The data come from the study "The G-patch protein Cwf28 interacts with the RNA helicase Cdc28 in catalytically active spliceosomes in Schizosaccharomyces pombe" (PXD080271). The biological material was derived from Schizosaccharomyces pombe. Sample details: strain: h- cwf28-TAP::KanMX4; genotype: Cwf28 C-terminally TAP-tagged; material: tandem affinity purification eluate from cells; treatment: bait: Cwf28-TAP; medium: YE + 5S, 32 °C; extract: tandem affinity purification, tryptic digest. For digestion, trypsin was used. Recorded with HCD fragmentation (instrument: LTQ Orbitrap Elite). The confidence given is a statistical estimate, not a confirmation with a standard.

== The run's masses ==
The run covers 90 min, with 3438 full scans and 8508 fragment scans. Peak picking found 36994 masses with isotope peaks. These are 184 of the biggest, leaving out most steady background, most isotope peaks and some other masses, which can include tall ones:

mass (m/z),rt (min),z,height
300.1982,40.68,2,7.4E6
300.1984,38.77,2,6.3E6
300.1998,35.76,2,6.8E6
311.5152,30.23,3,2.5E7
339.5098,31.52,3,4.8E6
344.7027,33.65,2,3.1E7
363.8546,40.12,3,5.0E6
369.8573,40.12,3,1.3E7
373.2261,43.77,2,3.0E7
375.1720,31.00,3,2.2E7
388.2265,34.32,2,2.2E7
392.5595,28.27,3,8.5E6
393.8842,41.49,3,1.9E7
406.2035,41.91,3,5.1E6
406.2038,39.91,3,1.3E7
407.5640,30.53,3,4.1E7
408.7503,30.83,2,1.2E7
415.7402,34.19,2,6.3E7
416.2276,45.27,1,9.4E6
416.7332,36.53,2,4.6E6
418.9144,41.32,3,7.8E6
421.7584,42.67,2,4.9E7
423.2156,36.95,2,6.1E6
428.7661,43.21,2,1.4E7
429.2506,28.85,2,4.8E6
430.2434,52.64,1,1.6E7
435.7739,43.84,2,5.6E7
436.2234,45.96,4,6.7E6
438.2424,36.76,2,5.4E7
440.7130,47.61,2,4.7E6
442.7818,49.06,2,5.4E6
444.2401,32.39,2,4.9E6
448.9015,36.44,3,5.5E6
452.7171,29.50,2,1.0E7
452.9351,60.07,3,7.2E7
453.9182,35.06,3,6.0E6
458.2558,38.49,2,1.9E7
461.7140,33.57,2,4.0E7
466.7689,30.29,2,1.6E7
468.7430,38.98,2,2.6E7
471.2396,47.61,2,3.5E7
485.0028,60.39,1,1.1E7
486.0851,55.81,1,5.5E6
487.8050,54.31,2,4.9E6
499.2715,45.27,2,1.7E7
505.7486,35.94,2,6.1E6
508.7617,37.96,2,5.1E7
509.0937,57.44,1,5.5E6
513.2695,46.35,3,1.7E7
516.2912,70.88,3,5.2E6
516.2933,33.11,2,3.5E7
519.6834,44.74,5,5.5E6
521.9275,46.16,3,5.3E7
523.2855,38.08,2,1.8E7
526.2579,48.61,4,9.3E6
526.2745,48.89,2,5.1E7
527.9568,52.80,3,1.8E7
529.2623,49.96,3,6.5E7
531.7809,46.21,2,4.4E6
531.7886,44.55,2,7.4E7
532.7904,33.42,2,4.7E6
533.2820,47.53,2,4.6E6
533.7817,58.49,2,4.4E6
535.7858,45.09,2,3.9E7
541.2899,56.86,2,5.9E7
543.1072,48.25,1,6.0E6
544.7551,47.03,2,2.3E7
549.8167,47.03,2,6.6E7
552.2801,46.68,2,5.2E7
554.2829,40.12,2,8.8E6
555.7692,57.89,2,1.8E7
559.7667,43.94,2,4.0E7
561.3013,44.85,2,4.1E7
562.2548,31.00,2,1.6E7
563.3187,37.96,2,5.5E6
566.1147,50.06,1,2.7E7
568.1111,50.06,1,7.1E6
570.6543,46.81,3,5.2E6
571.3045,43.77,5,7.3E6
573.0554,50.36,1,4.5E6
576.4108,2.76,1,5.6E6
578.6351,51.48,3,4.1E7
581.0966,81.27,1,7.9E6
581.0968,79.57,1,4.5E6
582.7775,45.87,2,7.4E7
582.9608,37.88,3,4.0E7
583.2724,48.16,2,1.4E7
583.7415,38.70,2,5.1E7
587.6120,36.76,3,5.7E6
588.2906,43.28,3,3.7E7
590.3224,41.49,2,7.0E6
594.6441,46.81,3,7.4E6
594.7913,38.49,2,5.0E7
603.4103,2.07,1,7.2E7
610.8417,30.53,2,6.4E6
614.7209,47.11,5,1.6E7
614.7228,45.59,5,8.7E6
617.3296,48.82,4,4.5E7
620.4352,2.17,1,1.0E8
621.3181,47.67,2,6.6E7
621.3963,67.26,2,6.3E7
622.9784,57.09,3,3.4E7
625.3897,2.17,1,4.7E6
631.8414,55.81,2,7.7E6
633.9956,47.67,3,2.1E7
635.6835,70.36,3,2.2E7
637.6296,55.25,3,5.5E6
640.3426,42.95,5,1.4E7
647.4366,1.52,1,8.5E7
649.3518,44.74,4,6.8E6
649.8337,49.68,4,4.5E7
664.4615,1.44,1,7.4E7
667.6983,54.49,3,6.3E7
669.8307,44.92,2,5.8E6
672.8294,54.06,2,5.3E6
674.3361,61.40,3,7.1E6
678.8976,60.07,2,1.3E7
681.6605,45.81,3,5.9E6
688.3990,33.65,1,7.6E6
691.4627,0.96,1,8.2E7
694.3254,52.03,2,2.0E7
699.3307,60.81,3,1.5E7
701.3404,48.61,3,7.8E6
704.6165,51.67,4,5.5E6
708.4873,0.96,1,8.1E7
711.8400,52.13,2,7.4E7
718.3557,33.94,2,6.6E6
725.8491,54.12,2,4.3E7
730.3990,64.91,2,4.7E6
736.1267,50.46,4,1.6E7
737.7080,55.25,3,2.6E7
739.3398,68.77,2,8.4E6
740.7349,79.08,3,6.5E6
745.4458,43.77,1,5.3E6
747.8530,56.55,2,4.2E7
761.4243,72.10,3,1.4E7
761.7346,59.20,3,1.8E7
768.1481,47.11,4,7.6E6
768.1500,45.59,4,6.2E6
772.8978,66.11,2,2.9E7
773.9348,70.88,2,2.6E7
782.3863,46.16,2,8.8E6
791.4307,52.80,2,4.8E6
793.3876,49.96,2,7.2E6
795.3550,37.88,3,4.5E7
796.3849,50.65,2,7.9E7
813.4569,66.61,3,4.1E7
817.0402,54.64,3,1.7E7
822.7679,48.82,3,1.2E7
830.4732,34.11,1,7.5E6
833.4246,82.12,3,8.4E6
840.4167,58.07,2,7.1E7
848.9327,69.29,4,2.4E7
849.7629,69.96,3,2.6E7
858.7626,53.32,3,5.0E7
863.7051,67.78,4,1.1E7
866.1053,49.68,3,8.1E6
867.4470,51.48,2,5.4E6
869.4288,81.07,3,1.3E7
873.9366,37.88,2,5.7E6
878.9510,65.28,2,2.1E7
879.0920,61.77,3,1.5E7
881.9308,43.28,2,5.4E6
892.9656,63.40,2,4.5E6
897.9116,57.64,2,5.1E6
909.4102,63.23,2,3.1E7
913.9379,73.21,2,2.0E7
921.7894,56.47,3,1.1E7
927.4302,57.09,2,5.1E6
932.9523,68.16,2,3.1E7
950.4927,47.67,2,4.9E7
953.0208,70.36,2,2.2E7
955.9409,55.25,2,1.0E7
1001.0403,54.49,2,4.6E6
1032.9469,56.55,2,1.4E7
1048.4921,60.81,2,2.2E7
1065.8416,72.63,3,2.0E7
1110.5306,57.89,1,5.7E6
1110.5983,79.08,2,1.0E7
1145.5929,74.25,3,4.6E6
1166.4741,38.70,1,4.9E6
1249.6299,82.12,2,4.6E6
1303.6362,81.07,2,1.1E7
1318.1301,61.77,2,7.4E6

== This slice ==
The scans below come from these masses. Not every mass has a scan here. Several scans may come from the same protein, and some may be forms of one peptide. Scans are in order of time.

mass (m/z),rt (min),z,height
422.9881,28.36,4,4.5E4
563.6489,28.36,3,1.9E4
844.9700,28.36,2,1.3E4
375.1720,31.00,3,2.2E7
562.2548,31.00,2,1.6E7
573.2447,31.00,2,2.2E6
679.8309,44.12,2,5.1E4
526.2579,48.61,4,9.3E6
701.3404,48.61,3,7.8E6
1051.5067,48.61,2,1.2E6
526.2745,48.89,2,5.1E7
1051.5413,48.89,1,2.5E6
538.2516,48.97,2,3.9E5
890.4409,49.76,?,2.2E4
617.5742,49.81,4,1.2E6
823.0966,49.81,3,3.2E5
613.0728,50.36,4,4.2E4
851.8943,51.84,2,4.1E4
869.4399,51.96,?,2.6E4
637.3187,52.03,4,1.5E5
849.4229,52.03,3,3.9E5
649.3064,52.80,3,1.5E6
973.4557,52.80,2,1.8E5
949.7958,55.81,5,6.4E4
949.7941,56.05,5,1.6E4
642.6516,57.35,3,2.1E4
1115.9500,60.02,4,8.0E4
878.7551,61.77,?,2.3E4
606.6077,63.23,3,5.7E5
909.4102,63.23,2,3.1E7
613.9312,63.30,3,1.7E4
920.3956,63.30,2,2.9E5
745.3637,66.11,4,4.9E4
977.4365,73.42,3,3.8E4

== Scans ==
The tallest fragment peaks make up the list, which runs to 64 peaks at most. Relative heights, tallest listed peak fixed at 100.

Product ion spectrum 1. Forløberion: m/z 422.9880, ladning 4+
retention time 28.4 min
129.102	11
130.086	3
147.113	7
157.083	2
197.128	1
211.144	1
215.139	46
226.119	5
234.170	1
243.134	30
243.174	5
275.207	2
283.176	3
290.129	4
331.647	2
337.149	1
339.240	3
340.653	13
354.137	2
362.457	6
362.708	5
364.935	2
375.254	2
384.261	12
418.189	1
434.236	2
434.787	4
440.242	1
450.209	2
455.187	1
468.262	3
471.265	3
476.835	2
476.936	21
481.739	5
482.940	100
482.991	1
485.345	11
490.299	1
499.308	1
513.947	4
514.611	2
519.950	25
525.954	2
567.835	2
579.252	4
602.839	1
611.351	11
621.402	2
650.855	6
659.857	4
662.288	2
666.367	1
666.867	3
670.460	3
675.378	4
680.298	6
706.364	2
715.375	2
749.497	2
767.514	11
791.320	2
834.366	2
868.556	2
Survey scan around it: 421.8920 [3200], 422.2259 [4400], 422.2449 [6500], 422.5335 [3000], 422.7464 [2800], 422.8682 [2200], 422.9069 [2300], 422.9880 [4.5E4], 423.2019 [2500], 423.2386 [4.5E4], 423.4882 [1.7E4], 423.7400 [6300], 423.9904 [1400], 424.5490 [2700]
ID: IEPQSHETPGKPLKK
Confidence: 99%
From: Pre-mRNA-splicing factor ATP-dependent RNA helicase-like protein cdc28 (cdc28, Q10752)
What each peak is: 129.102: y1-H2O+ | 130.086: y1-NH3+ | 147.113: y1+ | 211.144: int. PL | 215.139: a2+ | 226.119: int. PQ | 243.134: b2+ | 243.174: y4++ | 275.207: y2+ | 283.176: int. PGK | 339.240: int. KPL | 362.457: y13++++ | 362.708: y13++++ isotope | 384.261: y7++ | 434.787: y8++ | 450.209: int. PQSH | 455.187: int. SHET | 482.940: y13+++ | 485.345: y4+ | 490.299: y9-H2O++ | 499.308: y9++ | 525.954: y14+++ | 567.835: y10++ | 579.252: int. PQSHE | 602.839: y11-NH3++ | 611.351: y11++ | 666.867: y12-NH3++ | 670.460: y6+ | 675.378: y12++ | 680.298: int. PQSHET | 767.514: y7+ | 868.556: y8+

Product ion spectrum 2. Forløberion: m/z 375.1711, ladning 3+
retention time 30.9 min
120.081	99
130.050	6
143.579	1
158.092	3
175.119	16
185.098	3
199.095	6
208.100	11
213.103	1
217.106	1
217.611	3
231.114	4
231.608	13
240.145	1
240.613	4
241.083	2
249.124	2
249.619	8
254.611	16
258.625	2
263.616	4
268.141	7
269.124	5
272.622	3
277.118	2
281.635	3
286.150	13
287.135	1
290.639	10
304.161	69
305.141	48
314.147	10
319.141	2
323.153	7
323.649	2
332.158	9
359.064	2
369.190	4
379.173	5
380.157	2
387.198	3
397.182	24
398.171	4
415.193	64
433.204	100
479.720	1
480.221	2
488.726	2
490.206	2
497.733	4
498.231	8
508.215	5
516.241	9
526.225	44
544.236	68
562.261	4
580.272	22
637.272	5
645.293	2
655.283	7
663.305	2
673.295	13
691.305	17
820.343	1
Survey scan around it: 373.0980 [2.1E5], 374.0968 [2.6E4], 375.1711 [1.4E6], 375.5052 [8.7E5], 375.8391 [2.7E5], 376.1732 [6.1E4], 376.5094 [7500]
ID: EREEFEER
Confidence: 99%
From: Pre-mRNA-splicing factor ATP-dependent RNA helicase-like protein cdc28 (cdc28, Q10752)
What each peak is: 120.081: immonium F | 143.579: b2++ | 158.092: y1-NH3+ | 175.119: y1+ | 199.095: b3-H2O++ | 208.100: b3++ | 217.106: y3++ | 249.124: int. EF-CO | 263.616: b4-H2O++ | 268.141: b2-H2O+ | 269.124: b2-NH3+ | 272.622: b4++ | 277.118: int. EF | 281.635: y4-H2O++ | 286.150: b2+ | 287.135: y2-NH3+ | 290.639: y4++ | 304.161: y2+ | 332.158: y7+++ | 387.198: a3+ | 397.182: b3-H2O+ | 398.171: b3-NH3+ | 415.193: b3+ | 433.204: y3+ | 488.726: y7-H2O++ | 497.733: y7++ | 516.241: a4+ | 526.225: b4-H2O+ | 544.236: b4+ | 562.261: y4-H2O+ | 580.272: y4+ | 663.305: a5+ | 673.295: b5-H2O+ | 691.305: b5+ | 820.343: b6+

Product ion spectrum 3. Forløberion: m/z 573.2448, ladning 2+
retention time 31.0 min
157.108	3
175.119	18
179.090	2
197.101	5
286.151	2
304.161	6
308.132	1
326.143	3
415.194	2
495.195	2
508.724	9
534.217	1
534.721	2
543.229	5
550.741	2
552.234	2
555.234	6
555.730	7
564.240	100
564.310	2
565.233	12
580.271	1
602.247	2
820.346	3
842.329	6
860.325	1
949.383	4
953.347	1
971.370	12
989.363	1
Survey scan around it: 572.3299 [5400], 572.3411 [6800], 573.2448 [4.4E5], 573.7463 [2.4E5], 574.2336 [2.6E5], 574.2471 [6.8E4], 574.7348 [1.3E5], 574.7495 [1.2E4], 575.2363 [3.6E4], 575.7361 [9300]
Compared with scan 2, this peptide measures about 21.98 Da heavier. The peaks in common include scan 2's b2+, b3+, y1+, y2+ and y4+. Moved by the same mass, divided by the ion's charge: scan 2's b6+ to 842.329, y7++ to 508.724.
ID: EREEFEER with a sodium ion in place of a proton (+21.982 Da) (unlocalised)
Confidence: 90%
From: Pre-mRNA-splicing factor ATP-dependent RNA helicase-like protein cdc28 (cdc28, Q10752)
What each peak is: 157.108: y1-H2O+ | 175.119: y1+ | 286.151: b2+ | 304.161: y2+ | 415.194: b3+ | 508.724: y7++ | 564.240: parent-H2O++ | 580.271: y4+ | 842.329: b6+ | 971.370: b7+

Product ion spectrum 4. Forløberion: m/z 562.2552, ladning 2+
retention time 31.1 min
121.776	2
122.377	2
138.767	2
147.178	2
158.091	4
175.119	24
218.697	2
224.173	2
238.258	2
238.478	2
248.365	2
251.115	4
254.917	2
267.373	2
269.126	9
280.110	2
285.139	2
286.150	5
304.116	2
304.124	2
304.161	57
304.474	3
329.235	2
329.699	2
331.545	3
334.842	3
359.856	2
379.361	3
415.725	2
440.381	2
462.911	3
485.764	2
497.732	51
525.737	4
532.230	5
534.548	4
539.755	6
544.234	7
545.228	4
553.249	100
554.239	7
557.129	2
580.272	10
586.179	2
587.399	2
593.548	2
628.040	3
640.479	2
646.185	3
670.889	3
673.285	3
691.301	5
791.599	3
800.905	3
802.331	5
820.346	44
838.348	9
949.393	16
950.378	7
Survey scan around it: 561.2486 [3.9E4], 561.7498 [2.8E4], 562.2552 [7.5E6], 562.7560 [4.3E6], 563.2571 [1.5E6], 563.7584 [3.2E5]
The same neutral mass as scan 2, in a different charge state and at about the same time. Recurring here: scan 2's b2+, b4+, b5+, b6+, y1+, y2+, y4+ and y7++.
ID: EREEFEER
Confidence: 99%
From: Pre-mRNA-splicing factor ATP-dependent RNA helicase-like protein cdc28 (cdc28, Q10752)
What each peak is: 158.091: y1-NH3+ | 175.119: y1+ | 269.126: b2-NH3+ | 286.150: b2+ | 304.161: y2+ | 497.732: y7++ | 544.234: b4+ | 553.249: parent-H2O++ | 580.272: y4+ | 691.301: b5+ | 802.331: b6-H2O+ | 820.346: b6+ | 949.393: b7+

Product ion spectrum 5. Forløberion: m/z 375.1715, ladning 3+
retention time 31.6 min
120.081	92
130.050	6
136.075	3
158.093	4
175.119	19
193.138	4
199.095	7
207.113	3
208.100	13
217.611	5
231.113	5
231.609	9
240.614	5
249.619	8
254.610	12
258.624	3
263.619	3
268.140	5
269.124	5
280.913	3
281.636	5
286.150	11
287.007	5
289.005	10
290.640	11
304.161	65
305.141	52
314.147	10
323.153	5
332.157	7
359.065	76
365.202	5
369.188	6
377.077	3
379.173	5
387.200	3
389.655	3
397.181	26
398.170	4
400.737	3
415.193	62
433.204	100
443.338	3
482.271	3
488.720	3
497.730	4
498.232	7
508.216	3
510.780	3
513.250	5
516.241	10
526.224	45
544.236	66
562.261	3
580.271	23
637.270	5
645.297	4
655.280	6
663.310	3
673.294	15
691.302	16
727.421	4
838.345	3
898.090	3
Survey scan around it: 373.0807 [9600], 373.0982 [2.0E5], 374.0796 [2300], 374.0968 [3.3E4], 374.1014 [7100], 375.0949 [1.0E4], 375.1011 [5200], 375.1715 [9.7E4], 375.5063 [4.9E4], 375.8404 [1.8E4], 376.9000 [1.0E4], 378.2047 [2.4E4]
Same precursor as scan 2. The peaks in common include scan 2's b5+, y1+, y2+, y3+, y4+, y4++, y7++ and y7+++.
ID: EREEFEER
Confidence: 99%
From: Pre-mRNA-splicing factor ATP-dependent RNA helicase-like protein cdc28 (cdc28, Q10752)
What each peak is: 120.081: immonium F | 158.093: y1-NH3+ | 175.119: y1+ | 199.095: b3-H2O++ | 208.100: b3++ | 263.619: b4-H2O++ | 268.140: b2-H2O+ | 269.124: b2-NH3+ | 281.636: y4-H2O++ | 286.150: b2+ | 290.640: y4++ | 304.161: y2+ | 332.157: y7+++ | 387.200: a3+ | 397.181: b3-H2O+ | 398.170: b3-NH3+ | 415.193: b3+ | 433.204: y3+ | 497.730: y7++ | 516.241: a4+ | 526.224: b4-H2O+ | 544.236: b4+ | 562.261: y4-H2O+ | 580.271: y4+ | 663.310: a5+ | 673.294: b5-H2O+ | 691.302: b5+

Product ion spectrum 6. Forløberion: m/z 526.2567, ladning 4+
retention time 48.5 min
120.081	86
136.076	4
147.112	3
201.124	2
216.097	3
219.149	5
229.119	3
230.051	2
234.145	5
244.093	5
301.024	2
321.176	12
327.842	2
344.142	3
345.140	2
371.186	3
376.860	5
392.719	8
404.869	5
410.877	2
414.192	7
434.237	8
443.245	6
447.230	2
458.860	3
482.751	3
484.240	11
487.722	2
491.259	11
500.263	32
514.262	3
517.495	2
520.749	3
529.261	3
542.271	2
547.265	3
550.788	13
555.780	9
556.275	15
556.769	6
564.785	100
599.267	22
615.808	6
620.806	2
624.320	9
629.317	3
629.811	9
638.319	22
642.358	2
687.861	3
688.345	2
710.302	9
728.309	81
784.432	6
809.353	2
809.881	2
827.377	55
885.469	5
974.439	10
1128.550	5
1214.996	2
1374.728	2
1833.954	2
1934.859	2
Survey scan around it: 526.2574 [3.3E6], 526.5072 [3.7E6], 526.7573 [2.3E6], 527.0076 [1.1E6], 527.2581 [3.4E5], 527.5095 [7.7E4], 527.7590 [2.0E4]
ID: RKDLEAATNEFVEDYSSK
Confidence: 99%
From: Pre-mRNA-splicing factor ATP-dependent RNA helicase-like protein cdc28 (cdc28, Q10752)
What each peak is: 120.081: immonium F | 136.076: immonium Y | 147.112: y1+ | 201.124: int. DL-CO | 216.097: int. TN | 229.119: int. DL | 234.145: y2+ | 244.093: int. NE | 321.176: y3+ | 344.142: int. VED | 345.140: int. TNE | 376.860: b10+++ | 392.719: b7++ | 414.192: y7++ | 434.237: b8-H2O++ | 443.245: b8++ | 484.240: y4+ | 487.722: y8++ | 491.259: b9-H2O++ | 500.263: b9++ | 555.780: b10-H2O++ | 556.275: b10-NH3++ | 564.785: b10++ | 599.267: y5+ | 629.317: b11-H2O++ | 629.811: b11-NH3++ | 638.319: b11++ | 642.358: b5+ | 687.861: b12++ | 710.302: y6-H2O+ | 728.309: y6+ | 784.432: b7+ | 809.881: b14++ | 827.377: y7+ | 885.469: b8+ | 974.439: y8+ | 1128.550: b10+

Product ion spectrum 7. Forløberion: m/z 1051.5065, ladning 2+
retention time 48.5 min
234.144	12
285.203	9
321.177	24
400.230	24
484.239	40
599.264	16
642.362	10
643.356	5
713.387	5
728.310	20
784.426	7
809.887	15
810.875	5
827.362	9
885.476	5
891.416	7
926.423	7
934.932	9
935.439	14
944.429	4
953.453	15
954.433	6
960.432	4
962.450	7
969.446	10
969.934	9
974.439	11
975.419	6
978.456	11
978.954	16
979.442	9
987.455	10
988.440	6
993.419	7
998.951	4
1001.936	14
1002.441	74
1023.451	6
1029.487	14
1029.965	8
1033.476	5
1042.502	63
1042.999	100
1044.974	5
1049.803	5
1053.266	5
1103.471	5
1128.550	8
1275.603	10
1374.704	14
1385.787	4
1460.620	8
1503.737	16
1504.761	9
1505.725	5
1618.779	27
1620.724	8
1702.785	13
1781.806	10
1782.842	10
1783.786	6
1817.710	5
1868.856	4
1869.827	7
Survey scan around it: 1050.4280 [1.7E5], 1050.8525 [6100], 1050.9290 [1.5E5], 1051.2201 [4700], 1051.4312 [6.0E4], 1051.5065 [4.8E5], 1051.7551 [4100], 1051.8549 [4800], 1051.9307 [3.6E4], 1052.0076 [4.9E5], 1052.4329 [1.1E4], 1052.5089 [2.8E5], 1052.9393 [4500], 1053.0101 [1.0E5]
Same neutral mass as scan 6, in a different charge state and at about the same time. Recurring here: scan 6's b14++, y2+, y3+, y4+, y5+, y6+, y7+ and y8+.
ID: RKDLEAATNEFVEDYSSK
Confidence: 99%
From: Pre-mRNA-splicing factor ATP-dependent RNA helicase-like protein cdc28 (cdc28, Q10752)
What each peak is: 234.144: y2+ | 285.203: b2+ | 321.177: y3+ | 400.230: b3+ | 484.239: y4+ | 599.264: y5+ | 642.362: b5+ | 713.387: b6+ | 728.310: y6+ | 784.426: b7+ | 809.887: b14++ | 827.362: y7+ | 885.476: b8+ | 891.416: b15++ | 926.423: b16-NH3++ | 934.932: b16++ | 935.439: b16++ isotope | 969.446: b17-H2O++ | 969.934: b17-NH3++ | 974.439: y8+ | 978.456: b17++ | 978.954: b17++ isotope | 1042.502: parent-H2O++ | 1042.999: parent-NH3++ | 1103.471: y9+ | 1128.550: b10+ | 1374.704: b12+ | 1503.737: b13+ | 1618.779: b14+ | 1702.785: y15+ | 1781.806: b15+ | 1868.856: b16+

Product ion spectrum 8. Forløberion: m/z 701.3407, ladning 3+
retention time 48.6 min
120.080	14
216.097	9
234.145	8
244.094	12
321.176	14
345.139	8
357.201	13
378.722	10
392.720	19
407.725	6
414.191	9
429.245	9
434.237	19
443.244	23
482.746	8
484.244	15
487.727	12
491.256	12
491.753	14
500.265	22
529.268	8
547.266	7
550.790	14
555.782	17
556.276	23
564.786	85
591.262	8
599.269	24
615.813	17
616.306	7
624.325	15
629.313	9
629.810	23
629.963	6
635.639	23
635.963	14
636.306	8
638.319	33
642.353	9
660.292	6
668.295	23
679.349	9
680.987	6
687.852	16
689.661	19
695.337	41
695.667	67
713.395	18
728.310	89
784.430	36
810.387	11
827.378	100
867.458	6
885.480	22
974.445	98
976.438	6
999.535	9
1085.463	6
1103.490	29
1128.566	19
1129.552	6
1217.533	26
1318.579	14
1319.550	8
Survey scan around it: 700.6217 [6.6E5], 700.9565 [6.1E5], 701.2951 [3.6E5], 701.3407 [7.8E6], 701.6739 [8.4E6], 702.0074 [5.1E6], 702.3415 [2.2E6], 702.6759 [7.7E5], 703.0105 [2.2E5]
The same neutral mass as scan 7, at another charge and at about the same time. The peaks in common include that scan's y2+, y3+, y4+, y5+, y6+, y7+, y8+ and y9+.
ID: RKDLEAATNEFVEDYSSK
Confidence: 99%
From: Pre-mRNA-splicing factor ATP-dependent RNA helicase-like protein cdc28 (cdc28, Q10752)
What each peak is: 120.080: immonium F | 216.097: int. TN | 234.145: y2+ | 244.094: int. NE | 321.176: y3+ | 345.139: int. TNE | 357.201: b6++ | 392.720: b7++ | 414.191: y7++ | 434.237: b8-H2O++ | 443.244: b8++ | 484.244: y4+ | 487.727: y8++ | 491.256: b9-H2O++ | 491.753: b9-NH3++ | 500.265: b9++ | 555.782: b10-H2O++ | 556.276: b10-NH3++ | 564.786: b10++ | 599.269: y5+ | 629.313: b11-H2O++ | 629.810: b11-NH3++ | 638.319: b11++ | 642.353: b5+ | 687.852: b12++ | 695.337: parent-H2O+++ | 695.667: parent-NH3+++ | 713.395: b6+ | 728.310: y6+ | 784.430: b7+ | 827.378: y7+ | 885.480: b8+ | 974.445: y8+ | 1103.490: y9+ | 1128.566: b10+ | 1217.533: y10+ | 1318.579: y11+

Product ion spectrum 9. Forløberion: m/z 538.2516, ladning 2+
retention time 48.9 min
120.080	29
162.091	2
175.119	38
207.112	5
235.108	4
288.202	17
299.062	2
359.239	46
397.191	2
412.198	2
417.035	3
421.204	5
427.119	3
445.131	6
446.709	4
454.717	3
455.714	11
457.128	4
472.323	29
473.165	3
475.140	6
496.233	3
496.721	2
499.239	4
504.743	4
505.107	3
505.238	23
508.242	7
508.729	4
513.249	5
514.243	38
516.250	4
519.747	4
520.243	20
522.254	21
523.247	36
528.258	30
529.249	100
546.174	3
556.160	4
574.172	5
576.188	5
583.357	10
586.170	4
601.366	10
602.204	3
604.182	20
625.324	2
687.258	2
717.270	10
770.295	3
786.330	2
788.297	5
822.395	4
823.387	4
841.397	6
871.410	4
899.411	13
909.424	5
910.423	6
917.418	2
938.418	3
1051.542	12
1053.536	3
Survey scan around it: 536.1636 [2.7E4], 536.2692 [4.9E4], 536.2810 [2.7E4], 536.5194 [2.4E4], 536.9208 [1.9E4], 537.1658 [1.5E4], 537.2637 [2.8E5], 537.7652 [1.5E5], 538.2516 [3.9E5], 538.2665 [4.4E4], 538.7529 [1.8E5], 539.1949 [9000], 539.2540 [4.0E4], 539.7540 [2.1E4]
ID: FSSEELALR, carrying an aluminium ion in place of three protons (+23.958 Da) at an undetermined site
Confidence: 90%
From: Pre-mRNA-splicing factor ATP-dependent RNA helicase-like protein cdc28 (cdc28, Q10752)
What each peak is: 120.080: immonium F | 175.119: y1+ | 207.112: a2+ | 235.108: b2+ | 288.202: y2+ | 359.239: y3+ | 412.198: y7-H2O++ | 421.204: y7++ | 455.714: y8-H2O++ | 457.128: b4-H2O+ | 472.323: y4+ | 475.140: b4+ | 529.249: parent-H2O++ | 576.188: a5+ | 583.357: y5-H2O+ | 586.170: b5-H2O+ | 601.366: y5+ | 604.182: b5+ | 717.270: b6+ | 770.295: b7-H2O+ | 788.297: b7+ | 823.387: y7-H2O+ | 841.397: y7+ | 910.423: y8-H2O+

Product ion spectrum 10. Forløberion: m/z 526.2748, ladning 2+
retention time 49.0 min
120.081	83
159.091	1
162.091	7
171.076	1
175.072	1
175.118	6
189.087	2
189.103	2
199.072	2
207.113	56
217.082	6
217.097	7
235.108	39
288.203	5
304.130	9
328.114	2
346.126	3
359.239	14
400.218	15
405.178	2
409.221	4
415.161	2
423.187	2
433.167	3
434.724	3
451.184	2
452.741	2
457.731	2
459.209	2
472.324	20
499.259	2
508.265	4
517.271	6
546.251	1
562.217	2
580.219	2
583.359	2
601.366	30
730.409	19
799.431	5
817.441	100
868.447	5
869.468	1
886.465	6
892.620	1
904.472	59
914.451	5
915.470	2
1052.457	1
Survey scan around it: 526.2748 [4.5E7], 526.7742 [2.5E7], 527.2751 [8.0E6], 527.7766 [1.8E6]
Against scan 9, this peptide measures about 23.95 Da lighter. The peaks in common include that scan's b2+, y1+, y2+, y3+, y4+ and y5+. Shifted by that mass, divided by the ion's charge: scan 9's b4+ to 451.184, b5+ to 580.219, y7+ to 817.441, y7++ to 409.221.
ID: FSSEELALR
Confidence: 99%
From: Pre-mRNA-splicing factor ATP-dependent RNA helicase-like protein cdc28 (cdc28, Q10752)
What each peak is: 120.081: immonium F | 175.072: int. SS | 175.118: y1+ | 189.087: int. SE-CO | 199.072: int. SE-H2O | 207.113: a2+ | 217.082: int. SE | 217.097: b2-H2O+ | 235.108: b2+ | 288.203: y2+ | 304.130: b3-H2O+ | 328.114: int. SEE-H2O | 346.126: int. SEE | 359.239: y3+ | 400.218: y7-H2O++ | 409.221: y7++ | 423.187: a4+ | 433.167: b4-H2O+ | 451.184: b4+ | 452.741: y8++ | 459.209: int. SEEL | 472.324: y4+ | 517.271: parent-H2O++ | 562.217: b5-H2O+ | 580.219: b5+ | 583.359: y5-H2O+ | 601.366: y5+ | 730.409: y6+ | 799.431: y7-H2O+ | 817.441: y7+ | 886.465: y8-H2O+ | 904.472: y8+

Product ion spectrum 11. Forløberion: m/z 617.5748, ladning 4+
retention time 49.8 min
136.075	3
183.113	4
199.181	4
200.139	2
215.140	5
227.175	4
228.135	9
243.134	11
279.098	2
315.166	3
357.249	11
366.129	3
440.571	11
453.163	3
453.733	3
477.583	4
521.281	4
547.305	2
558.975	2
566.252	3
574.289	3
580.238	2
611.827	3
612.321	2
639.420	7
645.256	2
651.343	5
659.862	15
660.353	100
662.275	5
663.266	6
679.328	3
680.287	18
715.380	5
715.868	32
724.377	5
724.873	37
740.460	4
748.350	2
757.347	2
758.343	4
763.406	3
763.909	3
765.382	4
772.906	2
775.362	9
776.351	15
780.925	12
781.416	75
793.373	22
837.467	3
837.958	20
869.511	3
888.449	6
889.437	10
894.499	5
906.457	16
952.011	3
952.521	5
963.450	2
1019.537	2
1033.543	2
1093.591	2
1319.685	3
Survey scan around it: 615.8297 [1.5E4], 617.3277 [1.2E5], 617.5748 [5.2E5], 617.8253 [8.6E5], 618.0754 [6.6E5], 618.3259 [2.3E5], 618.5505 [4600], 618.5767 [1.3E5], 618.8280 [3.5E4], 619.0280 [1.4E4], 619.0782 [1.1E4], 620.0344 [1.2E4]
ID: LNSSYDLLIEPQ[+0.9840]SHETPGKPLK
Confidence: 98%
From: Pre-mRNA-splicing factor ATP-dependent RNA helicase-like protein cdc28 (cdc28, Q10752)
What each peak is: 136.075: immonium Y | 199.181: int. LL-CO | 200.139: a2+ | 215.140: int. IE-CO | 227.175: int. LL | 228.135: b2+ | 243.134: int. IE | 279.098: int. YD | 315.166: b3+ | 357.249: y3+ | 366.129: int. SYD | 440.571: y12+++ | 453.163: int. SSYD | 521.281: y14+++ | 547.305: y10++ | 558.975: y15+++ | 580.238: int. PQ[+0.9840]SHE | 611.827: y11++ | 639.420: y6+ | 651.343: y12-H2O++ | 660.353: y12++ | 662.275: b6-H2O+ | 663.266: b6-NH3+ | 680.287: b6+ | 715.868: y13-H2O++ | 724.873: y13++ | 740.460: y7+ | 765.382: a7+ | 772.906: y14-NH3++ | 775.362: b7-H2O+ | 776.351: b7-NH3+ | 781.416: y14++ | 793.373: b7+ | 837.958: y15++ | 869.511: y8+ | 888.449: b8-H2O+ | 889.437: b8-NH3+ | 894.499: y16++ | 906.457: b8+ | 952.011: y17++ | 952.521: y17++ isotope | 963.450: b17++ | 1019.537: b9+ | 1033.543: y18++ | 1093.591: y10+ | 1319.685: y12+

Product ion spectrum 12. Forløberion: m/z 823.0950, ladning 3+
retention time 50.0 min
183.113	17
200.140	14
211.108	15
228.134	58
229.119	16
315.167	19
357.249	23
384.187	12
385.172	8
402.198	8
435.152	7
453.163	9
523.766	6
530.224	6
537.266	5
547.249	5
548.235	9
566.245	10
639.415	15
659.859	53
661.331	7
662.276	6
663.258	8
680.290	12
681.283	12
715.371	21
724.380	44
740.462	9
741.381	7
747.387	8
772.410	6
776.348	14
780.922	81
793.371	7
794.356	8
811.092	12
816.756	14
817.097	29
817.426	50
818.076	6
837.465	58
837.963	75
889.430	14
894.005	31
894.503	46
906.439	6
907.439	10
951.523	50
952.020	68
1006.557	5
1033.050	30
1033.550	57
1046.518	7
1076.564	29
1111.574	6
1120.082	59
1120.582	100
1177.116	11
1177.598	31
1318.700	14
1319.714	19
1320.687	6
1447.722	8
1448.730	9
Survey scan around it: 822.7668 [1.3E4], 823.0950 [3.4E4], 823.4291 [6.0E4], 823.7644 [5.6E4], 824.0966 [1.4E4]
ID: LNSSYDLLIEPQSHETPGKPLK as its M+1 isotope
Confidence: 40%
Runners-up: LN[+0.9840]SSYDLLIEPQSHETPGKPLK (5%)
The extra dalton could be deamidation or an isotope peak.
From: Pre-mRNA-splicing factor ATP-dependent RNA helicase-like protein cdc28 (cdc28, Q10752), if the peptide is right
What each peak is (best match): 200.140: a2+ | 211.108: b2-NH3+ | 228.134: b2+ | 229.119: int. DL | 315.167: b3+ | 357.249: y3+ | 384.187: b4-H2O+ | 385.172: b4-NH3+ | 402.198: b4+ | 453.163: int. SSYD | 547.249: b5-H2O+ | 548.235: b5-NH3+ | 639.415: y6+ | 659.859: y12++ | 662.276: b6-H2O+ | 663.258: b6-NH3+ | 680.290: b6+ | 715.371: y13-H2O++ | 724.380: y13++ | 740.462: y7+ | 772.410: y14-NH3++ | 776.348: b7-NH3+ | 780.922: y14++ | 793.371: b7+ | 816.756: parent-H2O+++ | 817.097: parent-NH3+++ | 817.426: parent-NH3+++ isotope | 837.465: y15++ | 837.963: y15++ isotope | 889.430: b8-NH3+ | 894.005: y16++ | 894.503: y16++ isotope | 951.523: y17++ | 952.020: y17++ isotope | 1006.557: y9+ | 1033.050: y18++ | 1033.550: y18++ isotope | 1046.518: b19-H2O++ | 1076.564: y19++ | 1111.574: y20-NH3++ | 1120.082: y20++ | 1120.582: y20++ isotope | 1318.700: y12+ | 1319.714: y12+ isotope

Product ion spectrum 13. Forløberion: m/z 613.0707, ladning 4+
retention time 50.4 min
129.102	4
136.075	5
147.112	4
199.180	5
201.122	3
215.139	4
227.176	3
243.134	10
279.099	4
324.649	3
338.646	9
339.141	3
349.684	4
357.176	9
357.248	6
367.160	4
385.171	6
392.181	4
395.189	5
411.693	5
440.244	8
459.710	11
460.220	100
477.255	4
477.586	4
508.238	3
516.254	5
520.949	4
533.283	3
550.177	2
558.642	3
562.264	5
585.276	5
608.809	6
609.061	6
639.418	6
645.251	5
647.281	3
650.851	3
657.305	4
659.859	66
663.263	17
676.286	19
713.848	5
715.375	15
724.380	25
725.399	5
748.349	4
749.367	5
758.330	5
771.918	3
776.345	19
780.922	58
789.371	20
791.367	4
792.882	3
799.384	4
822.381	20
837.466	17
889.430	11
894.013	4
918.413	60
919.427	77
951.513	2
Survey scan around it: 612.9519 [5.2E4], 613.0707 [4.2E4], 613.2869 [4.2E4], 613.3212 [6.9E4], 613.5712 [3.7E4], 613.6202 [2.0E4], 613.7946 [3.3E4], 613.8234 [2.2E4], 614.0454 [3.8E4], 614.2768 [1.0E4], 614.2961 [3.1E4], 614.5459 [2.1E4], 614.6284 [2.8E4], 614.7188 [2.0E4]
ID: LN[-17.0265]SSYDLLIEPQSHETPGKPLK
Confidence: 35%
From: Pre-mRNA-splicing factor ATP-dependent RNA helicase-like protein cdc28 (cdc28, Q10752), if the peptide is right
What each peak is: 129.102: y1-H2O+ | 136.075: immonium Y | 147.112: y1+ | 357.176: a4+ | 357.248: y3+ | 367.160: b4-H2O+ | 385.171: b4+ | 392.181: int. YDL | 440.244: y12+++ | 520.949: y14+++ | 558.642: y15+++ | 608.809: parent-NH3++++ | 609.061: parent-NH3++++ isotope | 639.418: y6+ | 645.251: b6-H2O+ | 650.851: y12-H2O++ | 659.859: y12++ | 663.263: b6+ | 715.375: y13-H2O++ | 724.380: y13++ | 748.349: a7+ | 758.330: b7-H2O+ | 771.918: y14-H2O++ | 776.345: b7+ | 780.922: y14++ | 837.466: y15++ | 889.430: b8+ | 894.013: y16++ | 951.513: y17++

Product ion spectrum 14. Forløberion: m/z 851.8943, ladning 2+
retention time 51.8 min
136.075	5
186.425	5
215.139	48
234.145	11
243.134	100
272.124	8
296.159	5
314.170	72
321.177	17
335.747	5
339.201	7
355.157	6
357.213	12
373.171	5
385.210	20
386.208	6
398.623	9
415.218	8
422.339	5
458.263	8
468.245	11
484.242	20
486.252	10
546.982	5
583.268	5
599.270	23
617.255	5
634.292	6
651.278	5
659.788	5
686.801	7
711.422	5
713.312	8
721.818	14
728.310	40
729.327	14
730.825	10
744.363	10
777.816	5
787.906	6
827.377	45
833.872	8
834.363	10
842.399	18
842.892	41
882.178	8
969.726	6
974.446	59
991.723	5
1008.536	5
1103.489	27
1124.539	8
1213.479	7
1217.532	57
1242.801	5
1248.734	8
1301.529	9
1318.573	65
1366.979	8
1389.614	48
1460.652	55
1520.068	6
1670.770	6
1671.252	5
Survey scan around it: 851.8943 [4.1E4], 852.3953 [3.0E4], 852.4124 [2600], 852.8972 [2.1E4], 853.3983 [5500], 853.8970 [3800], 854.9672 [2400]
Relative to scan 6, the neutral mass is about 399.22 Da lighter. The peaks in common include scan 6's y2+, y3+, y4+, y5+, y6+, y7+ and y8+. Moved by the same mass: scan 6's b5+ to 243.134 (b2+ here), b7+ to 385.210 (b4+ here), b8+ to 486.252 (b5+ here).
ID: LEAATNEFVEDYSSK
Confidence: 99%
From: Pre-mRNA-splicing factor ATP-dependent RNA helicase-like protein cdc28 (cdc28, Q10752)
What each peak is: 136.075: immonium Y | 215.139: a2+ | 234.145: y2+ | 243.134: b2+ | 272.124: int. EAA | 296.159: b3-H2O+ | 314.170: b3+ | 321.177: y3+ | 357.213: a4+ | 373.171: int. EAAT | 385.210: b4+ | 458.263: a5+ | 468.245: b5-H2O+ | 484.242: y4+ | 486.252: b5+ | 583.268: b6-NH3+ | 599.270: y5+ | 651.278: y11-NH3++ | 659.788: y11++ | 686.801: y12-NH3++ | 721.818: y13-H2O++ | 728.310: y6+ | 730.825: y13++ | 827.377: y7+ | 842.892: parent-H2O++ | 974.446: y8+ | 1103.489: y9+ | 1217.532: y10+ | 1318.573: y11+ | 1389.614: y12+ | 1460.652: y13+

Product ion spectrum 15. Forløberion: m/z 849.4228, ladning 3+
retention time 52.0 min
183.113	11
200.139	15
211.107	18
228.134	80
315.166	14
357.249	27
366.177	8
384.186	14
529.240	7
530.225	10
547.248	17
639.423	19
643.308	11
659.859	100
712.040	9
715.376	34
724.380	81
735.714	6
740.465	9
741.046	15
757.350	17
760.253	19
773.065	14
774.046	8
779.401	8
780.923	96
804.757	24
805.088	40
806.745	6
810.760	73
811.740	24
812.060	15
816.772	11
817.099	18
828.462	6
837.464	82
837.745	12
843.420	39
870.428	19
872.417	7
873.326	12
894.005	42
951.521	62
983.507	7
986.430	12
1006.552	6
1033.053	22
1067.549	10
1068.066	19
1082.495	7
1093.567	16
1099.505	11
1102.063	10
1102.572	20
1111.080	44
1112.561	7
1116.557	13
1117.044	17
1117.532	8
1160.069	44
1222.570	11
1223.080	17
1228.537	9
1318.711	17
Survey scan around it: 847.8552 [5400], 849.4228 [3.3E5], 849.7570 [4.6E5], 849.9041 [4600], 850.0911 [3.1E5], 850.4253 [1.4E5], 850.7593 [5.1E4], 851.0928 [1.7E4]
Compared with scan 11, the neutral mass is about 78.98 Da heavier. The peaks in common include scan 11's b2+, b3+, y3+, y6+ and y7+.
ID: LNSS[+79.9663]YDLLIEPQSHETPGKPLK
Confidence: 90%
Runners-up: LNSSY[+79.9663]DLLIEPQSHETPGKPLK (5%)
The site of the modification is ambiguous.
From: Pre-mRNA-splicing factor ATP-dependent RNA helicase-like protein cdc28 (cdc28, Q10752)
What each peak is (best match): 200.139: a2+ | 211.107: b2-NH3+ | 228.134: b2+ | 315.166: b3+ | 357.249: y3+ | 384.186: b4-H3PO4+ | 547.248: b5-H3PO4+ | 639.423: y6+ | 659.859: y12++ | 715.376: y13-H2O++ | 724.380: y13++ | 740.465: y7+ | 760.253: b6+ | 780.923: y14++ | 828.462: y15-H2O++ | 837.464: y15++ | 843.420: parent-H2O+++ | 894.005: y16++ | 951.521: y17++ | 986.430: b8+ | 1033.053: y18++ | 1099.505: b9+ | 1111.080: y20-H3PO4++ | 1116.557: y19++ | 1160.069: y20++ | 1318.711: y12+

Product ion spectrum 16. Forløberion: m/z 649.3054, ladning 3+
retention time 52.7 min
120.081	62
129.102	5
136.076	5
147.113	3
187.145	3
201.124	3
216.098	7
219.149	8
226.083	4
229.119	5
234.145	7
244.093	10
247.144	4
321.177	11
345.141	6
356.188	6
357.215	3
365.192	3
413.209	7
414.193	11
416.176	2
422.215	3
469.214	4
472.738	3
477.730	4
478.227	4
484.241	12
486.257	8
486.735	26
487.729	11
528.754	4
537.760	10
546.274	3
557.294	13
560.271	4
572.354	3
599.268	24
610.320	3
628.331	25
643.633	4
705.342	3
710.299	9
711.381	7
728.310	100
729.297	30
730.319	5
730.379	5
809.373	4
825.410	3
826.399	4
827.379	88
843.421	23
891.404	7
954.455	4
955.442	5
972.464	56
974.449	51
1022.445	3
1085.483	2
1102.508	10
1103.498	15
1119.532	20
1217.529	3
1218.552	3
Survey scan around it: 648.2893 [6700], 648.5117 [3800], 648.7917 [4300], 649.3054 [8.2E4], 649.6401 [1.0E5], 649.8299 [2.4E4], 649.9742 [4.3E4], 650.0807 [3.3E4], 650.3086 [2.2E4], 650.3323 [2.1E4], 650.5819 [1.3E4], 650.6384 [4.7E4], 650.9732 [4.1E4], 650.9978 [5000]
Relative to scan 6, the neutral mass is about 156.10 Da lighter. Recurring here: scan 6's y3+, y4+, y5+, y6+, y7+, y7++, y8+ and y8++. Moved by the same mass, divided by the ion's charge: that scan's b5+ to 486.257 (b4+ here), b7+ to 628.331 (b6+ here), b8++ to 365.192 (b7++ here), b9++ to 422.215 (b8++ here), b10+ to 972.464 (b9+ here).
ID: KDLEAATNEFVEDYSSK
Confidence: 99%
From: Pre-mRNA-splicing factor ATP-dependent RNA helicase-like protein cdc28 (cdc28, Q10752)
What each peak is: 120.081: immonium F | 129.102: y1-H2O+ | 136.076: immonium Y | 147.113: y1+ | 201.124: int. DL-CO | 216.098: int. TN | 219.149: int. FV-CO | 226.083: int. NE-H2O | 229.119: int. DL | 234.145: y2+ | 244.093: int. NE | 247.144: int. FV | 321.177: y3+ | 345.141: int. TNE | 356.188: b7-H2O++ | 357.215: b3+ | 365.192: b7++ | 413.209: b8-H2O++ | 414.193: y7++ | 416.176: int. ATNE | 422.215: b8++ | 477.730: b9-H2O++ | 478.227: b9-NH3++ | 484.241: y4+ | 486.257: b4+ | 486.735: b9++ | 487.729: y8++ | 557.294: b5+ | 560.271: b10++ | 599.268: y5+ | 610.320: b6-H2O+ | 628.331: b6+ | 643.633: parent-NH3+++ | 710.299: y6-H2O+ | 728.310: y6+ | 809.373: y7-H2O+ | 825.410: b8-H2O+ | 826.399: b8-NH3+ | 827.379: y7+ | 843.421: b8+ | 891.404: b16-H2O++ | 954.455: b9-H2O+ | 955.442: b9-NH3+ | 972.464: b9+ | 974.449: y8+ | 1085.483: y9-H2O+ | 1102.508: b10-NH3+ | 1103.498: y9+ | 1119.532: b10+ | 1217.529: y10+

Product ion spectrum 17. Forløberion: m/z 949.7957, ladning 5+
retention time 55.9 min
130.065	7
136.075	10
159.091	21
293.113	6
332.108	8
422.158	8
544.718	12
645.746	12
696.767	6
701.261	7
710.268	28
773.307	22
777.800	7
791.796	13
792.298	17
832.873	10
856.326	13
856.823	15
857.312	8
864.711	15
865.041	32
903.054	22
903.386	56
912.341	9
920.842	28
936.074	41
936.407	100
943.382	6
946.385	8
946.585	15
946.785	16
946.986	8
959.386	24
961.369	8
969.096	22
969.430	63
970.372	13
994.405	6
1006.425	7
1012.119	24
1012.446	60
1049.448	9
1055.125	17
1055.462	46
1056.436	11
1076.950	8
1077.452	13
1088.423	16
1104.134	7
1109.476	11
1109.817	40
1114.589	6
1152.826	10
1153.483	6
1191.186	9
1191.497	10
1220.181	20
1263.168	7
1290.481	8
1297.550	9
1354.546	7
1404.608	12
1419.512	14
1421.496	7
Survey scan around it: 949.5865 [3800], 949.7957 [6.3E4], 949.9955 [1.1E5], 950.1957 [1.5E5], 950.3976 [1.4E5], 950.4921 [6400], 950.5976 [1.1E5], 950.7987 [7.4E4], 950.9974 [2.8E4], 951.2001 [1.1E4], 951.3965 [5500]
ID: QRDEDEWESDEYEEVVDGSASHPIEEDSVSTDFQNHDYEK
Confidence: 90%
From: Pre-mRNA-splicing factor ATP-dependent RNA helicase-like protein cdc28 (cdc28, Q10752)
What each peak is: 136.075: immonium Y | 159.091: immonium W | 332.108: int. ESD | 422.158: int. EYE | 544.718: b8++ | 645.746: b10++ | 701.261: b11-H2O++ | 710.268: b11++ | 773.307: b6+ | 791.796: b12++ | 792.298: b12++ isotope | 856.326: b13++ | 856.823: b13++ isotope | 864.711: y23+++ | 865.041: y23+++ isotope | 903.054: y24+++ | 903.386: y24+++ isotope | 912.341: b14-NH3++ | 920.842: b14++ | 936.074: y25+++ | 936.407: y25+++ isotope | 946.385: parent-NH3^5 | 946.585: parent-NH3^5 isotope | 946.785: parent-NH3^5 2nd isotope | 946.986: parent-NH3^5 3rd isotope | 959.386: b7+ | 961.369: b15-H2O++ | 969.096: y26+++ | 969.430: y26+++ isotope | 970.372: b15++ | 1012.119: y27+++ | 1012.446: y27+++ isotope | 1055.125: y28+++ | 1055.462: y28+++ isotope | 1088.423: b8+ | 1109.476: y29+++ | 1109.817: y29+++ isotope | 1290.481: b10+ | 1419.512: b11+

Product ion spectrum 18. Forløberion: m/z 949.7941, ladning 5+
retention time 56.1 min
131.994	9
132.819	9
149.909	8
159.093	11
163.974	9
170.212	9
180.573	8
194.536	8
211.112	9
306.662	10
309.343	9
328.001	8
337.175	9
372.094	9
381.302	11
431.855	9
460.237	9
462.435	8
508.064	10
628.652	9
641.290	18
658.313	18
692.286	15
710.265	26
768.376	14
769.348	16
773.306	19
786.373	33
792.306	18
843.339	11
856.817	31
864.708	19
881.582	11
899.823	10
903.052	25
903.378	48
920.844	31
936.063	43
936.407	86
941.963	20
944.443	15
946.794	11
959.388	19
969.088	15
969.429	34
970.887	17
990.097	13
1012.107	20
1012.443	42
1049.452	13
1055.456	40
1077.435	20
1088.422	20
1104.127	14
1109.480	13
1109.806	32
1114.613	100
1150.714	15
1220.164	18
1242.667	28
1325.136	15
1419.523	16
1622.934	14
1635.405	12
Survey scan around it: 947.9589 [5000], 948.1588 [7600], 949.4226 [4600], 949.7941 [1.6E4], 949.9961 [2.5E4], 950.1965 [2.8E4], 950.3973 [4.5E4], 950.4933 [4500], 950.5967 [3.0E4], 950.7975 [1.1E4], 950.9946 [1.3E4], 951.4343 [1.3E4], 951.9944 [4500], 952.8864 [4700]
The same precursor as scan 17 and at about the same time. Shared peaks include scan 17's b11++, b14++, y23+++, y24+++, y25+++, y26+++, y27+++ and y29+++.
ID: QRDEDEWESDEYEEVVDGSASHPIEEDSVSTDFQNHDYEK
Confidence: 90%
From: Pre-mRNA-splicing factor ATP-dependent RNA helicase-like protein cdc28 (cdc28, Q10752)
What each peak is: 159.093: immonium W | 692.286: y11++ | 710.265: b11++ | 773.306: b6+ | 864.708: y23+++ | 903.052: y24+++ | 920.844: b14++ | 936.063: y25+++ | 959.388: b7+ | 969.088: y26+++ | 969.429: y26+++ isotope | 1012.107: y27+++ | 1012.443: y27+++ isotope | 1077.435: b17++ | 1088.422: b8+ | 1109.480: y29+++ | 1109.806: y29+++ isotope | 1419.523: b11+

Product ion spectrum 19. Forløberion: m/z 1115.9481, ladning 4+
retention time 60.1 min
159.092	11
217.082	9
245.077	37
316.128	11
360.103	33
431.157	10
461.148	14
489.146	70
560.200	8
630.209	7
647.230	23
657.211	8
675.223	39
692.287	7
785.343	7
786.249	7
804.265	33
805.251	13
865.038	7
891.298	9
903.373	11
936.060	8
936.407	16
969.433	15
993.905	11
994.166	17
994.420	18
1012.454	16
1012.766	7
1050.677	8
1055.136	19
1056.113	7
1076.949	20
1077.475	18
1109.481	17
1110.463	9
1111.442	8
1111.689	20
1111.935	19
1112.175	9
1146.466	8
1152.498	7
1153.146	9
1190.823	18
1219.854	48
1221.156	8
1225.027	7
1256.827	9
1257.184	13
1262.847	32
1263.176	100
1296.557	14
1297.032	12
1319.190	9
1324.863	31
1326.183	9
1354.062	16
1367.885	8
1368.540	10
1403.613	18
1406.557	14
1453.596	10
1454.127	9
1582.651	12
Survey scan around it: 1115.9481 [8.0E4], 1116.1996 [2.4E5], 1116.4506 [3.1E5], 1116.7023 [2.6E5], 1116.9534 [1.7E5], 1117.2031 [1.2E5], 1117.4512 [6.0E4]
Against scan 18, the neutral mass is about 284.17 Da lighter. The peaks in common include that scan's y11++, y25+++ and y29+++. Moved by the same mass: scan 18's b6+ to 489.146 (b4+ here), b7+ to 675.223 (b5+ here), b8+ to 804.265 (b6+ here).
ID: DEDEWESDEYEEVVDGSASHPIEEDSVSTDFQNHDYEK
Confidence: 90%
From: Pre-mRNA-splicing factor ATP-dependent RNA helicase-like protein cdc28 (cdc28, Q10752)
What each peak is: 159.092: immonium W | 217.082: a2+ | 245.077: b2+ | 316.128: int. EW | 360.103: b3+ | 431.157: int. DEW | 461.148: a4+ | 489.146: b4+ | 560.200: int. EDEW | 647.230: a5+ | 657.211: b5-H2O+ | 675.223: b5+ | 692.287: y11++ | 785.343: y13++ | 786.249: b6-H2O+ | 804.265: b6+ | 891.298: b7+ | 936.060: y25+++ | 1055.136: y28+++ | 1076.949: y18++ | 1109.481: y29+++ | 1111.442: parent-H2O++++ | 1111.689: parent-NH3++++ | 1111.935: parent-NH3++++ isotope | 1152.498: y30+++ | 1190.823: y31+++ | 1219.854: y32+++ | 1262.847: y33+++ | 1263.176: y33+++ isotope | 1296.557: y10+ | 1324.863: y34+++ | 1354.062: y24++ | 1367.885: y35+++ | 1403.613: y25++

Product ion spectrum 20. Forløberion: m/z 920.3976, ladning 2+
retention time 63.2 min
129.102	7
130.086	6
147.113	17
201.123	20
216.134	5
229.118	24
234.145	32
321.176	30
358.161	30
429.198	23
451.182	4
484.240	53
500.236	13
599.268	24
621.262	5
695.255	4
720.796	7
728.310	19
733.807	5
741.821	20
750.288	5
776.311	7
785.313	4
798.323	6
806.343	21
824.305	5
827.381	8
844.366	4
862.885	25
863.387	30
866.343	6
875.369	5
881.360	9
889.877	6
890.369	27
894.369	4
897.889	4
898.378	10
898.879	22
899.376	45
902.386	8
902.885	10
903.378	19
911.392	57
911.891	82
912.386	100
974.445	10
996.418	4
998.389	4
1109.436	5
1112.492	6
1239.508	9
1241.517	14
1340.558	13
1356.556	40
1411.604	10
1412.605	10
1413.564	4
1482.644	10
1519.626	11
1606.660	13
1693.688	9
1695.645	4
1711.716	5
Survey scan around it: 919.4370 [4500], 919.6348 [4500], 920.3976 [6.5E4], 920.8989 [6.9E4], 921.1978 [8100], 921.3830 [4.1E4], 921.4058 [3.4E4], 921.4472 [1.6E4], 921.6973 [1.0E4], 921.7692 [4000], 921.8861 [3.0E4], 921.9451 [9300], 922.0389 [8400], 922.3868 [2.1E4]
Relative to scan 16, this peptide measures about 106.11 Da lighter. The peaks in common include that scan's y1+, y2+, y3+, y4+, y5+, y6+, y7+ and y8+. Moved by the same mass: scan 16's b9+ to 866.343 (b8+ here).
ID: DLEAATNEFVEDYSSK plus a sodium ion in place of a proton (+21.982 Da), site not determined
Confidence: 90%
From: Pre-mRNA-splicing factor ATP-dependent RNA helicase-like protein cdc28 (cdc28, Q10752)
What each peak is: 129.102: y1-H2O+ | 130.086: y1-NH3+ | 147.113: y1+ | 201.123: a2+ | 216.134: y2-H2O+ | 229.118: b2+ | 234.145: y2+ | 321.176: y3+ | 358.161: b3+ | 429.198: b4+ | 484.240: y4+ | 500.236: b5+ | 599.268: y5+ | 728.310: y6+ | 741.821: y13++ | 806.343: y14++ | 827.381: y7+ | 862.885: y15++ | 863.387: y15++ isotope | 866.343: b8+ | 911.392: parent-H2O++ | 911.891: parent-NH3++ | 912.386: parent-NH3++ isotope | 974.445: y8+ | 1112.492: b10+ | 1239.508: y10+ | 1340.558: y11+ | 1356.556: b12+ | 1411.604: y12+ | 1412.605: y12+ isotope | 1482.644: y13+ | 1519.626: b13+ | 1606.660: b14+ | 1693.688: b15+

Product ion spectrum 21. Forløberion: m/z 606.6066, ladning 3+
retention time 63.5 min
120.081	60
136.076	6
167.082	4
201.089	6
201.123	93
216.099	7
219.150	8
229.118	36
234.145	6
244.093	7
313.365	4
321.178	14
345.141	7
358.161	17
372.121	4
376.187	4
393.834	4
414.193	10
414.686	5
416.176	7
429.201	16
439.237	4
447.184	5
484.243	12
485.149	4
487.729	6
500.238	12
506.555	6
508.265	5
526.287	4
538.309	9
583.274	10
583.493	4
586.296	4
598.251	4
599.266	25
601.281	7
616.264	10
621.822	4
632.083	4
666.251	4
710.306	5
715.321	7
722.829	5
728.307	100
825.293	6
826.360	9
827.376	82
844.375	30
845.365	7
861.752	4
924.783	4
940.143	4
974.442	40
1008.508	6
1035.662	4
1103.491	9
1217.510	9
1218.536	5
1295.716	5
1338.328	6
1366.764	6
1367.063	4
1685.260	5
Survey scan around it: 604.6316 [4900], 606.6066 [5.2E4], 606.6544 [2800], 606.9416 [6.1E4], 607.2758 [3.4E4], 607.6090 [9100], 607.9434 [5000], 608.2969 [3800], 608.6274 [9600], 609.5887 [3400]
Compared with scan 20, this peptide measures about 21.98 Da lighter. Recurring here: that scan's b5+, y2+, y3+, y4+, y5+, y6+, y7+ and y8+. Moved by the same mass: that scan's b8+ to 844.375, y10+ to 1217.510.
ID: DLEAATNEFVEDYSSK
Confidence: 99%
From: Pre-mRNA-splicing factor ATP-dependent RNA helicase-like protein cdc28 (cdc28, Q10752)
What each peak is: 120.081: immonium F | 136.076: immonium Y | 201.089: int. EA | 201.123: a2+ | 216.099: int. TN | 229.118: b2+ | 234.145: y2+ | 244.093: int. NE | 321.178: y3+ | 345.141: int. TNE | 358.161: b3+ | 376.187: int. EFV | 414.193: y7++ | 416.176: int. ATNE | 429.201: b4+ | 484.243: y4+ | 487.729: y8++ | 500.238: b5+ | 583.274: b6-H2O+ | 599.266: y5+ | 601.281: b6+ | 710.306: y6-H2O+ | 715.321: b7+ | 728.307: y6+ | 826.360: b8-H2O+ | 827.376: y7+ | 844.375: b8+ | 974.442: y8+ | 1103.491: y9+ | 1217.510: y10+

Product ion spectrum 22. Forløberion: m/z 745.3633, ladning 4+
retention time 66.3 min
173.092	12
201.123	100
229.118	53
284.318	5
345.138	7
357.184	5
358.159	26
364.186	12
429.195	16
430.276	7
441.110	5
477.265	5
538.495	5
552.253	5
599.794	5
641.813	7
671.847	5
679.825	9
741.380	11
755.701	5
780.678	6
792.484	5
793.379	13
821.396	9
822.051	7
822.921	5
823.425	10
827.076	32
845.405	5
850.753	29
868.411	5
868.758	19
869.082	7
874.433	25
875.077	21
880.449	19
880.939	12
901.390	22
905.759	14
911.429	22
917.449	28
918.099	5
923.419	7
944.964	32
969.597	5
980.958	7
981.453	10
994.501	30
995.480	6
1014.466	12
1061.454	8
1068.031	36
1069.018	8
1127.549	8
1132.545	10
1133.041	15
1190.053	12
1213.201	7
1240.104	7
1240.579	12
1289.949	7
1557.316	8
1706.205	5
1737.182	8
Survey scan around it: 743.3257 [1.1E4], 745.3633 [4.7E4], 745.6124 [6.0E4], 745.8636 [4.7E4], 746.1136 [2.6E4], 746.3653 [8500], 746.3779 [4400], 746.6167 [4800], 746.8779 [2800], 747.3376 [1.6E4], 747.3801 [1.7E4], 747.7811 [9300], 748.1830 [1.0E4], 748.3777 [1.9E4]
Relative to scan 21, the neutral mass is about 1160.63 Da heavier. Recurring here: scan 21's b2+, b3+ and b4+. Moved by the same mass, divided by the ion's charge: scan 21's y7++ to 994.501 (y17++ here), y8++ to 1068.031 (y18++ here).
ID: DLEAATNEFVEDYSSKFSSEELALRK
Confidence: 90%
From: Pre-mRNA-splicing factor ATP-dependent RNA helicase-like protein cdc28 (cdc28, Q10752)
What each peak is: 173.092: int. AT | 201.123: a2+ | 229.118: b2+ | 345.138: int. TNE | 358.159: b3+ | 429.195: b4+ | 793.379: y20+++ | 822.921: y14++ | 823.425: y14++ isotope | 827.076: y21+++ | 850.753: y22+++ | 874.433: y23+++ | 880.449: y15++ | 917.449: y24+++ | 944.964: y16++ | 994.501: y17++ | 1068.031: y18++ | 1132.545: y19++ | 1133.041: y19++ isotope | 1240.104: y21++

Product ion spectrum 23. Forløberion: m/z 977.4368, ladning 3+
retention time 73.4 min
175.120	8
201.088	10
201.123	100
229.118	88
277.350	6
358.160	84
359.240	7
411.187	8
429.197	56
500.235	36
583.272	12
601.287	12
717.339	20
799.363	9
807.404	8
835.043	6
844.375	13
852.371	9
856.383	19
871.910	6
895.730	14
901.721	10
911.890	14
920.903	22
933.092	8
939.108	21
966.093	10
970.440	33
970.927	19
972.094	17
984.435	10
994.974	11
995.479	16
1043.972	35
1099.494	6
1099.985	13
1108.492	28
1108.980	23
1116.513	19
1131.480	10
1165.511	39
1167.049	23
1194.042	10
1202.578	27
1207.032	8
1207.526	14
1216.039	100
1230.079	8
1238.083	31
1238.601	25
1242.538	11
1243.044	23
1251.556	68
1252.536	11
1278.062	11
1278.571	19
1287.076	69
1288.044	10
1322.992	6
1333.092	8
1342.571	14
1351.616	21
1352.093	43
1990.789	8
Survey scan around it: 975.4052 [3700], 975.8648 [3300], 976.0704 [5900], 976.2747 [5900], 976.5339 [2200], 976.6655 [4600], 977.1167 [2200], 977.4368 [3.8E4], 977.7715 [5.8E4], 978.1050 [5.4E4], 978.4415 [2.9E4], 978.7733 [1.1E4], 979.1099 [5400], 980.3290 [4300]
Compared with scan 22, the neutral mass is about 48.14 Da lighter. Recurring here: that scan's b2+, b3+ and b4+. Shifted by that mass, divided by the ion's charge: scan 22's y15++ to 856.383 (y14++ here), y16++ to 920.903 (y15++ here), y17++ to 970.440 (y16++ here), y18++ to 1043.972 (y17++ here), y19++ to 1108.492 (y18++ here).
ID: DLEAATNEFVEDYSSKFS[+79.9663]SEELALR
Confidence: 55%
Runners-up: DLEAATNEFVEDYSSKFSS[+79.9663]EELALR (35%)
The site of the modification is ambiguous.
From: Pre-mRNA-splicing factor ATP-dependent RNA helicase-like protein cdc28 (cdc28, Q10752)
What each peak is (best match): 175.120: y1+ | 201.088: int. EA | 201.123: a2+ | 229.118: b2+ | 358.160: b3+ | 359.240: y3+ | 411.187: b4-H2O+ | 429.197: b4+ | 500.235: b5+ | 583.272: b6-H2O+ | 601.287: b6+ | 717.339: y12++ | 844.375: b8+ | 856.383: y14++ | 871.910: y15-H3PO4++ | 911.890: y15-H2O++ | 920.903: y15++ | 970.440: y16++ | 984.435: y8+ | 994.974: y17-H3PO4++ | 995.479: y17-H3PO4++ isotope | 1043.972: y17++ | 1099.494: y18-H2O++ | 1099.985: y18-NH3++ | 1108.492: y18++ | 1165.511: y19++ | 1167.049: y20-H3PO4++ | 1202.578: y21-H3PO4++ | 1207.032: y20-H2O++ | 1207.526: y20-NH3++ | 1216.039: y20++ | 1238.083: y22-H3PO4++ | 1242.538: y21-H2O++ | 1243.044: y21-NH3++ | 1251.556: y21++ | 1278.062: y22-H2O++ | 1278.571: y22-NH3++ | 1287.076: y22++

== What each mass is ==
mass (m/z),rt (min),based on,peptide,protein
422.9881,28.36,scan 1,IEPQSHETPGKPLKK,cdc28
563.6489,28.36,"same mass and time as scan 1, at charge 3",IEPQSHETPGKPLKK,cdc28
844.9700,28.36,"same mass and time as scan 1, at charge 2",IEPQSHETPGKPLKK,cdc28
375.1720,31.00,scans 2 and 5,EREEFEER,cdc28
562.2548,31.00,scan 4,EREEFEER,cdc28
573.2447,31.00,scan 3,"EREEFEER, carrying a sodium ion in place of a proton (+21.982 Da) at an undetermined site",cdc28
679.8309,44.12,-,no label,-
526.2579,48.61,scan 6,RKDLEAATNEFVEDYSSK,cdc28
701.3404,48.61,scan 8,RKDLEAATNEFVEDYSSK,cdc28
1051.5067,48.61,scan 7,RKDLEAATNEFVEDYSSK,cdc28
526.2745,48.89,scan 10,FSSEELALR,cdc28
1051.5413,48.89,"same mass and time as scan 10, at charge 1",FSSEELALR,cdc28
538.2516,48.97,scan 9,FSSEELALR with an aluminium ion in place of three protons (+23.958 Da); the site is not settled,cdc28
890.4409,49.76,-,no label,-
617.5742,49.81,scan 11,LNSSYDLLIEPQ[+0.9840]SHETPGKPLK,cdc28
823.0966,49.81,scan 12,LNSSYDLLIEPQSHETPGKPLK as its M+1 isotope (only a guess),"cdc28, if the peptide is right"
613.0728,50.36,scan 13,LN[-17.0265]SSYDLLIEPQSHETPGKPLK (only a guess),"cdc28, if the peptide is right"
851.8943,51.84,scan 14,LEAATNEFVEDYSSK,cdc28
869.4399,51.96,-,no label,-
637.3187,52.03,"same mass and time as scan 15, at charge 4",LNSS[+79.9663]YDLLIEPQSHETPGKPLK (site uncertain),cdc28
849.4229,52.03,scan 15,LNSS[+79.9663]YDLLIEPQSHETPGKPLK (site uncertain),cdc28
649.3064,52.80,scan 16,KDLEAATNEFVEDYSSK,cdc28
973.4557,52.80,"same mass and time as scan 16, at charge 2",KDLEAATNEFVEDYSSK,cdc28
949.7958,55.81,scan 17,QRDEDEWESDEYEEVVDGSASHPIEEDSVSTDFQNHDYEK,cdc28
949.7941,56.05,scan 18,QRDEDEWESDEYEEVVDGSASHPIEEDSVSTDFQNHDYEK,cdc28
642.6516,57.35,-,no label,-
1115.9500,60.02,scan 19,DEDEWESDEYEEVVDGSASHPIEEDSVSTDFQNHDYEK,cdc28
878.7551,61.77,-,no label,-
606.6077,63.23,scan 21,DLEAATNEFVEDYSSK,cdc28
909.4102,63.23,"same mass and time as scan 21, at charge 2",DLEAATNEFVEDYSSK,cdc28
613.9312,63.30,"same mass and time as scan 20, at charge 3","DLEAATNEFVEDYSSK, carrying a sodium ion in place of a proton (+21.982 Da) at an undetermined site",cdc28
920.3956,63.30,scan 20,DLEAATNEFVEDYSSK with a sodium ion in place of a proton (+21.982 Da) (unlocalised),cdc28
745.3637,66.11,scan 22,DLEAATNEFVEDYSSKFSSEELALRK,cdc28
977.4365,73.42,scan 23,DLEAATNEFVEDYSSKFS[+79.9663]SEELALR (site uncertain),cdc28

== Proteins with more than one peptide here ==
- Scans 1, 2, 3, 4, 5, 6, 7, 8, 9, 10, 11, 14, 15, 16, 17, 18, 19, 20, 21, 22 and 23: 12 peptides of Pre-mRNA-splicing factor ATP-dependent RNA helicase-like protein cdc28 (cdc28, Q10752). These scans cover residues 93-115, 130-169, 183-190 and 193-220 of its 1055 residues. Scans 12 and 13 may belong here too.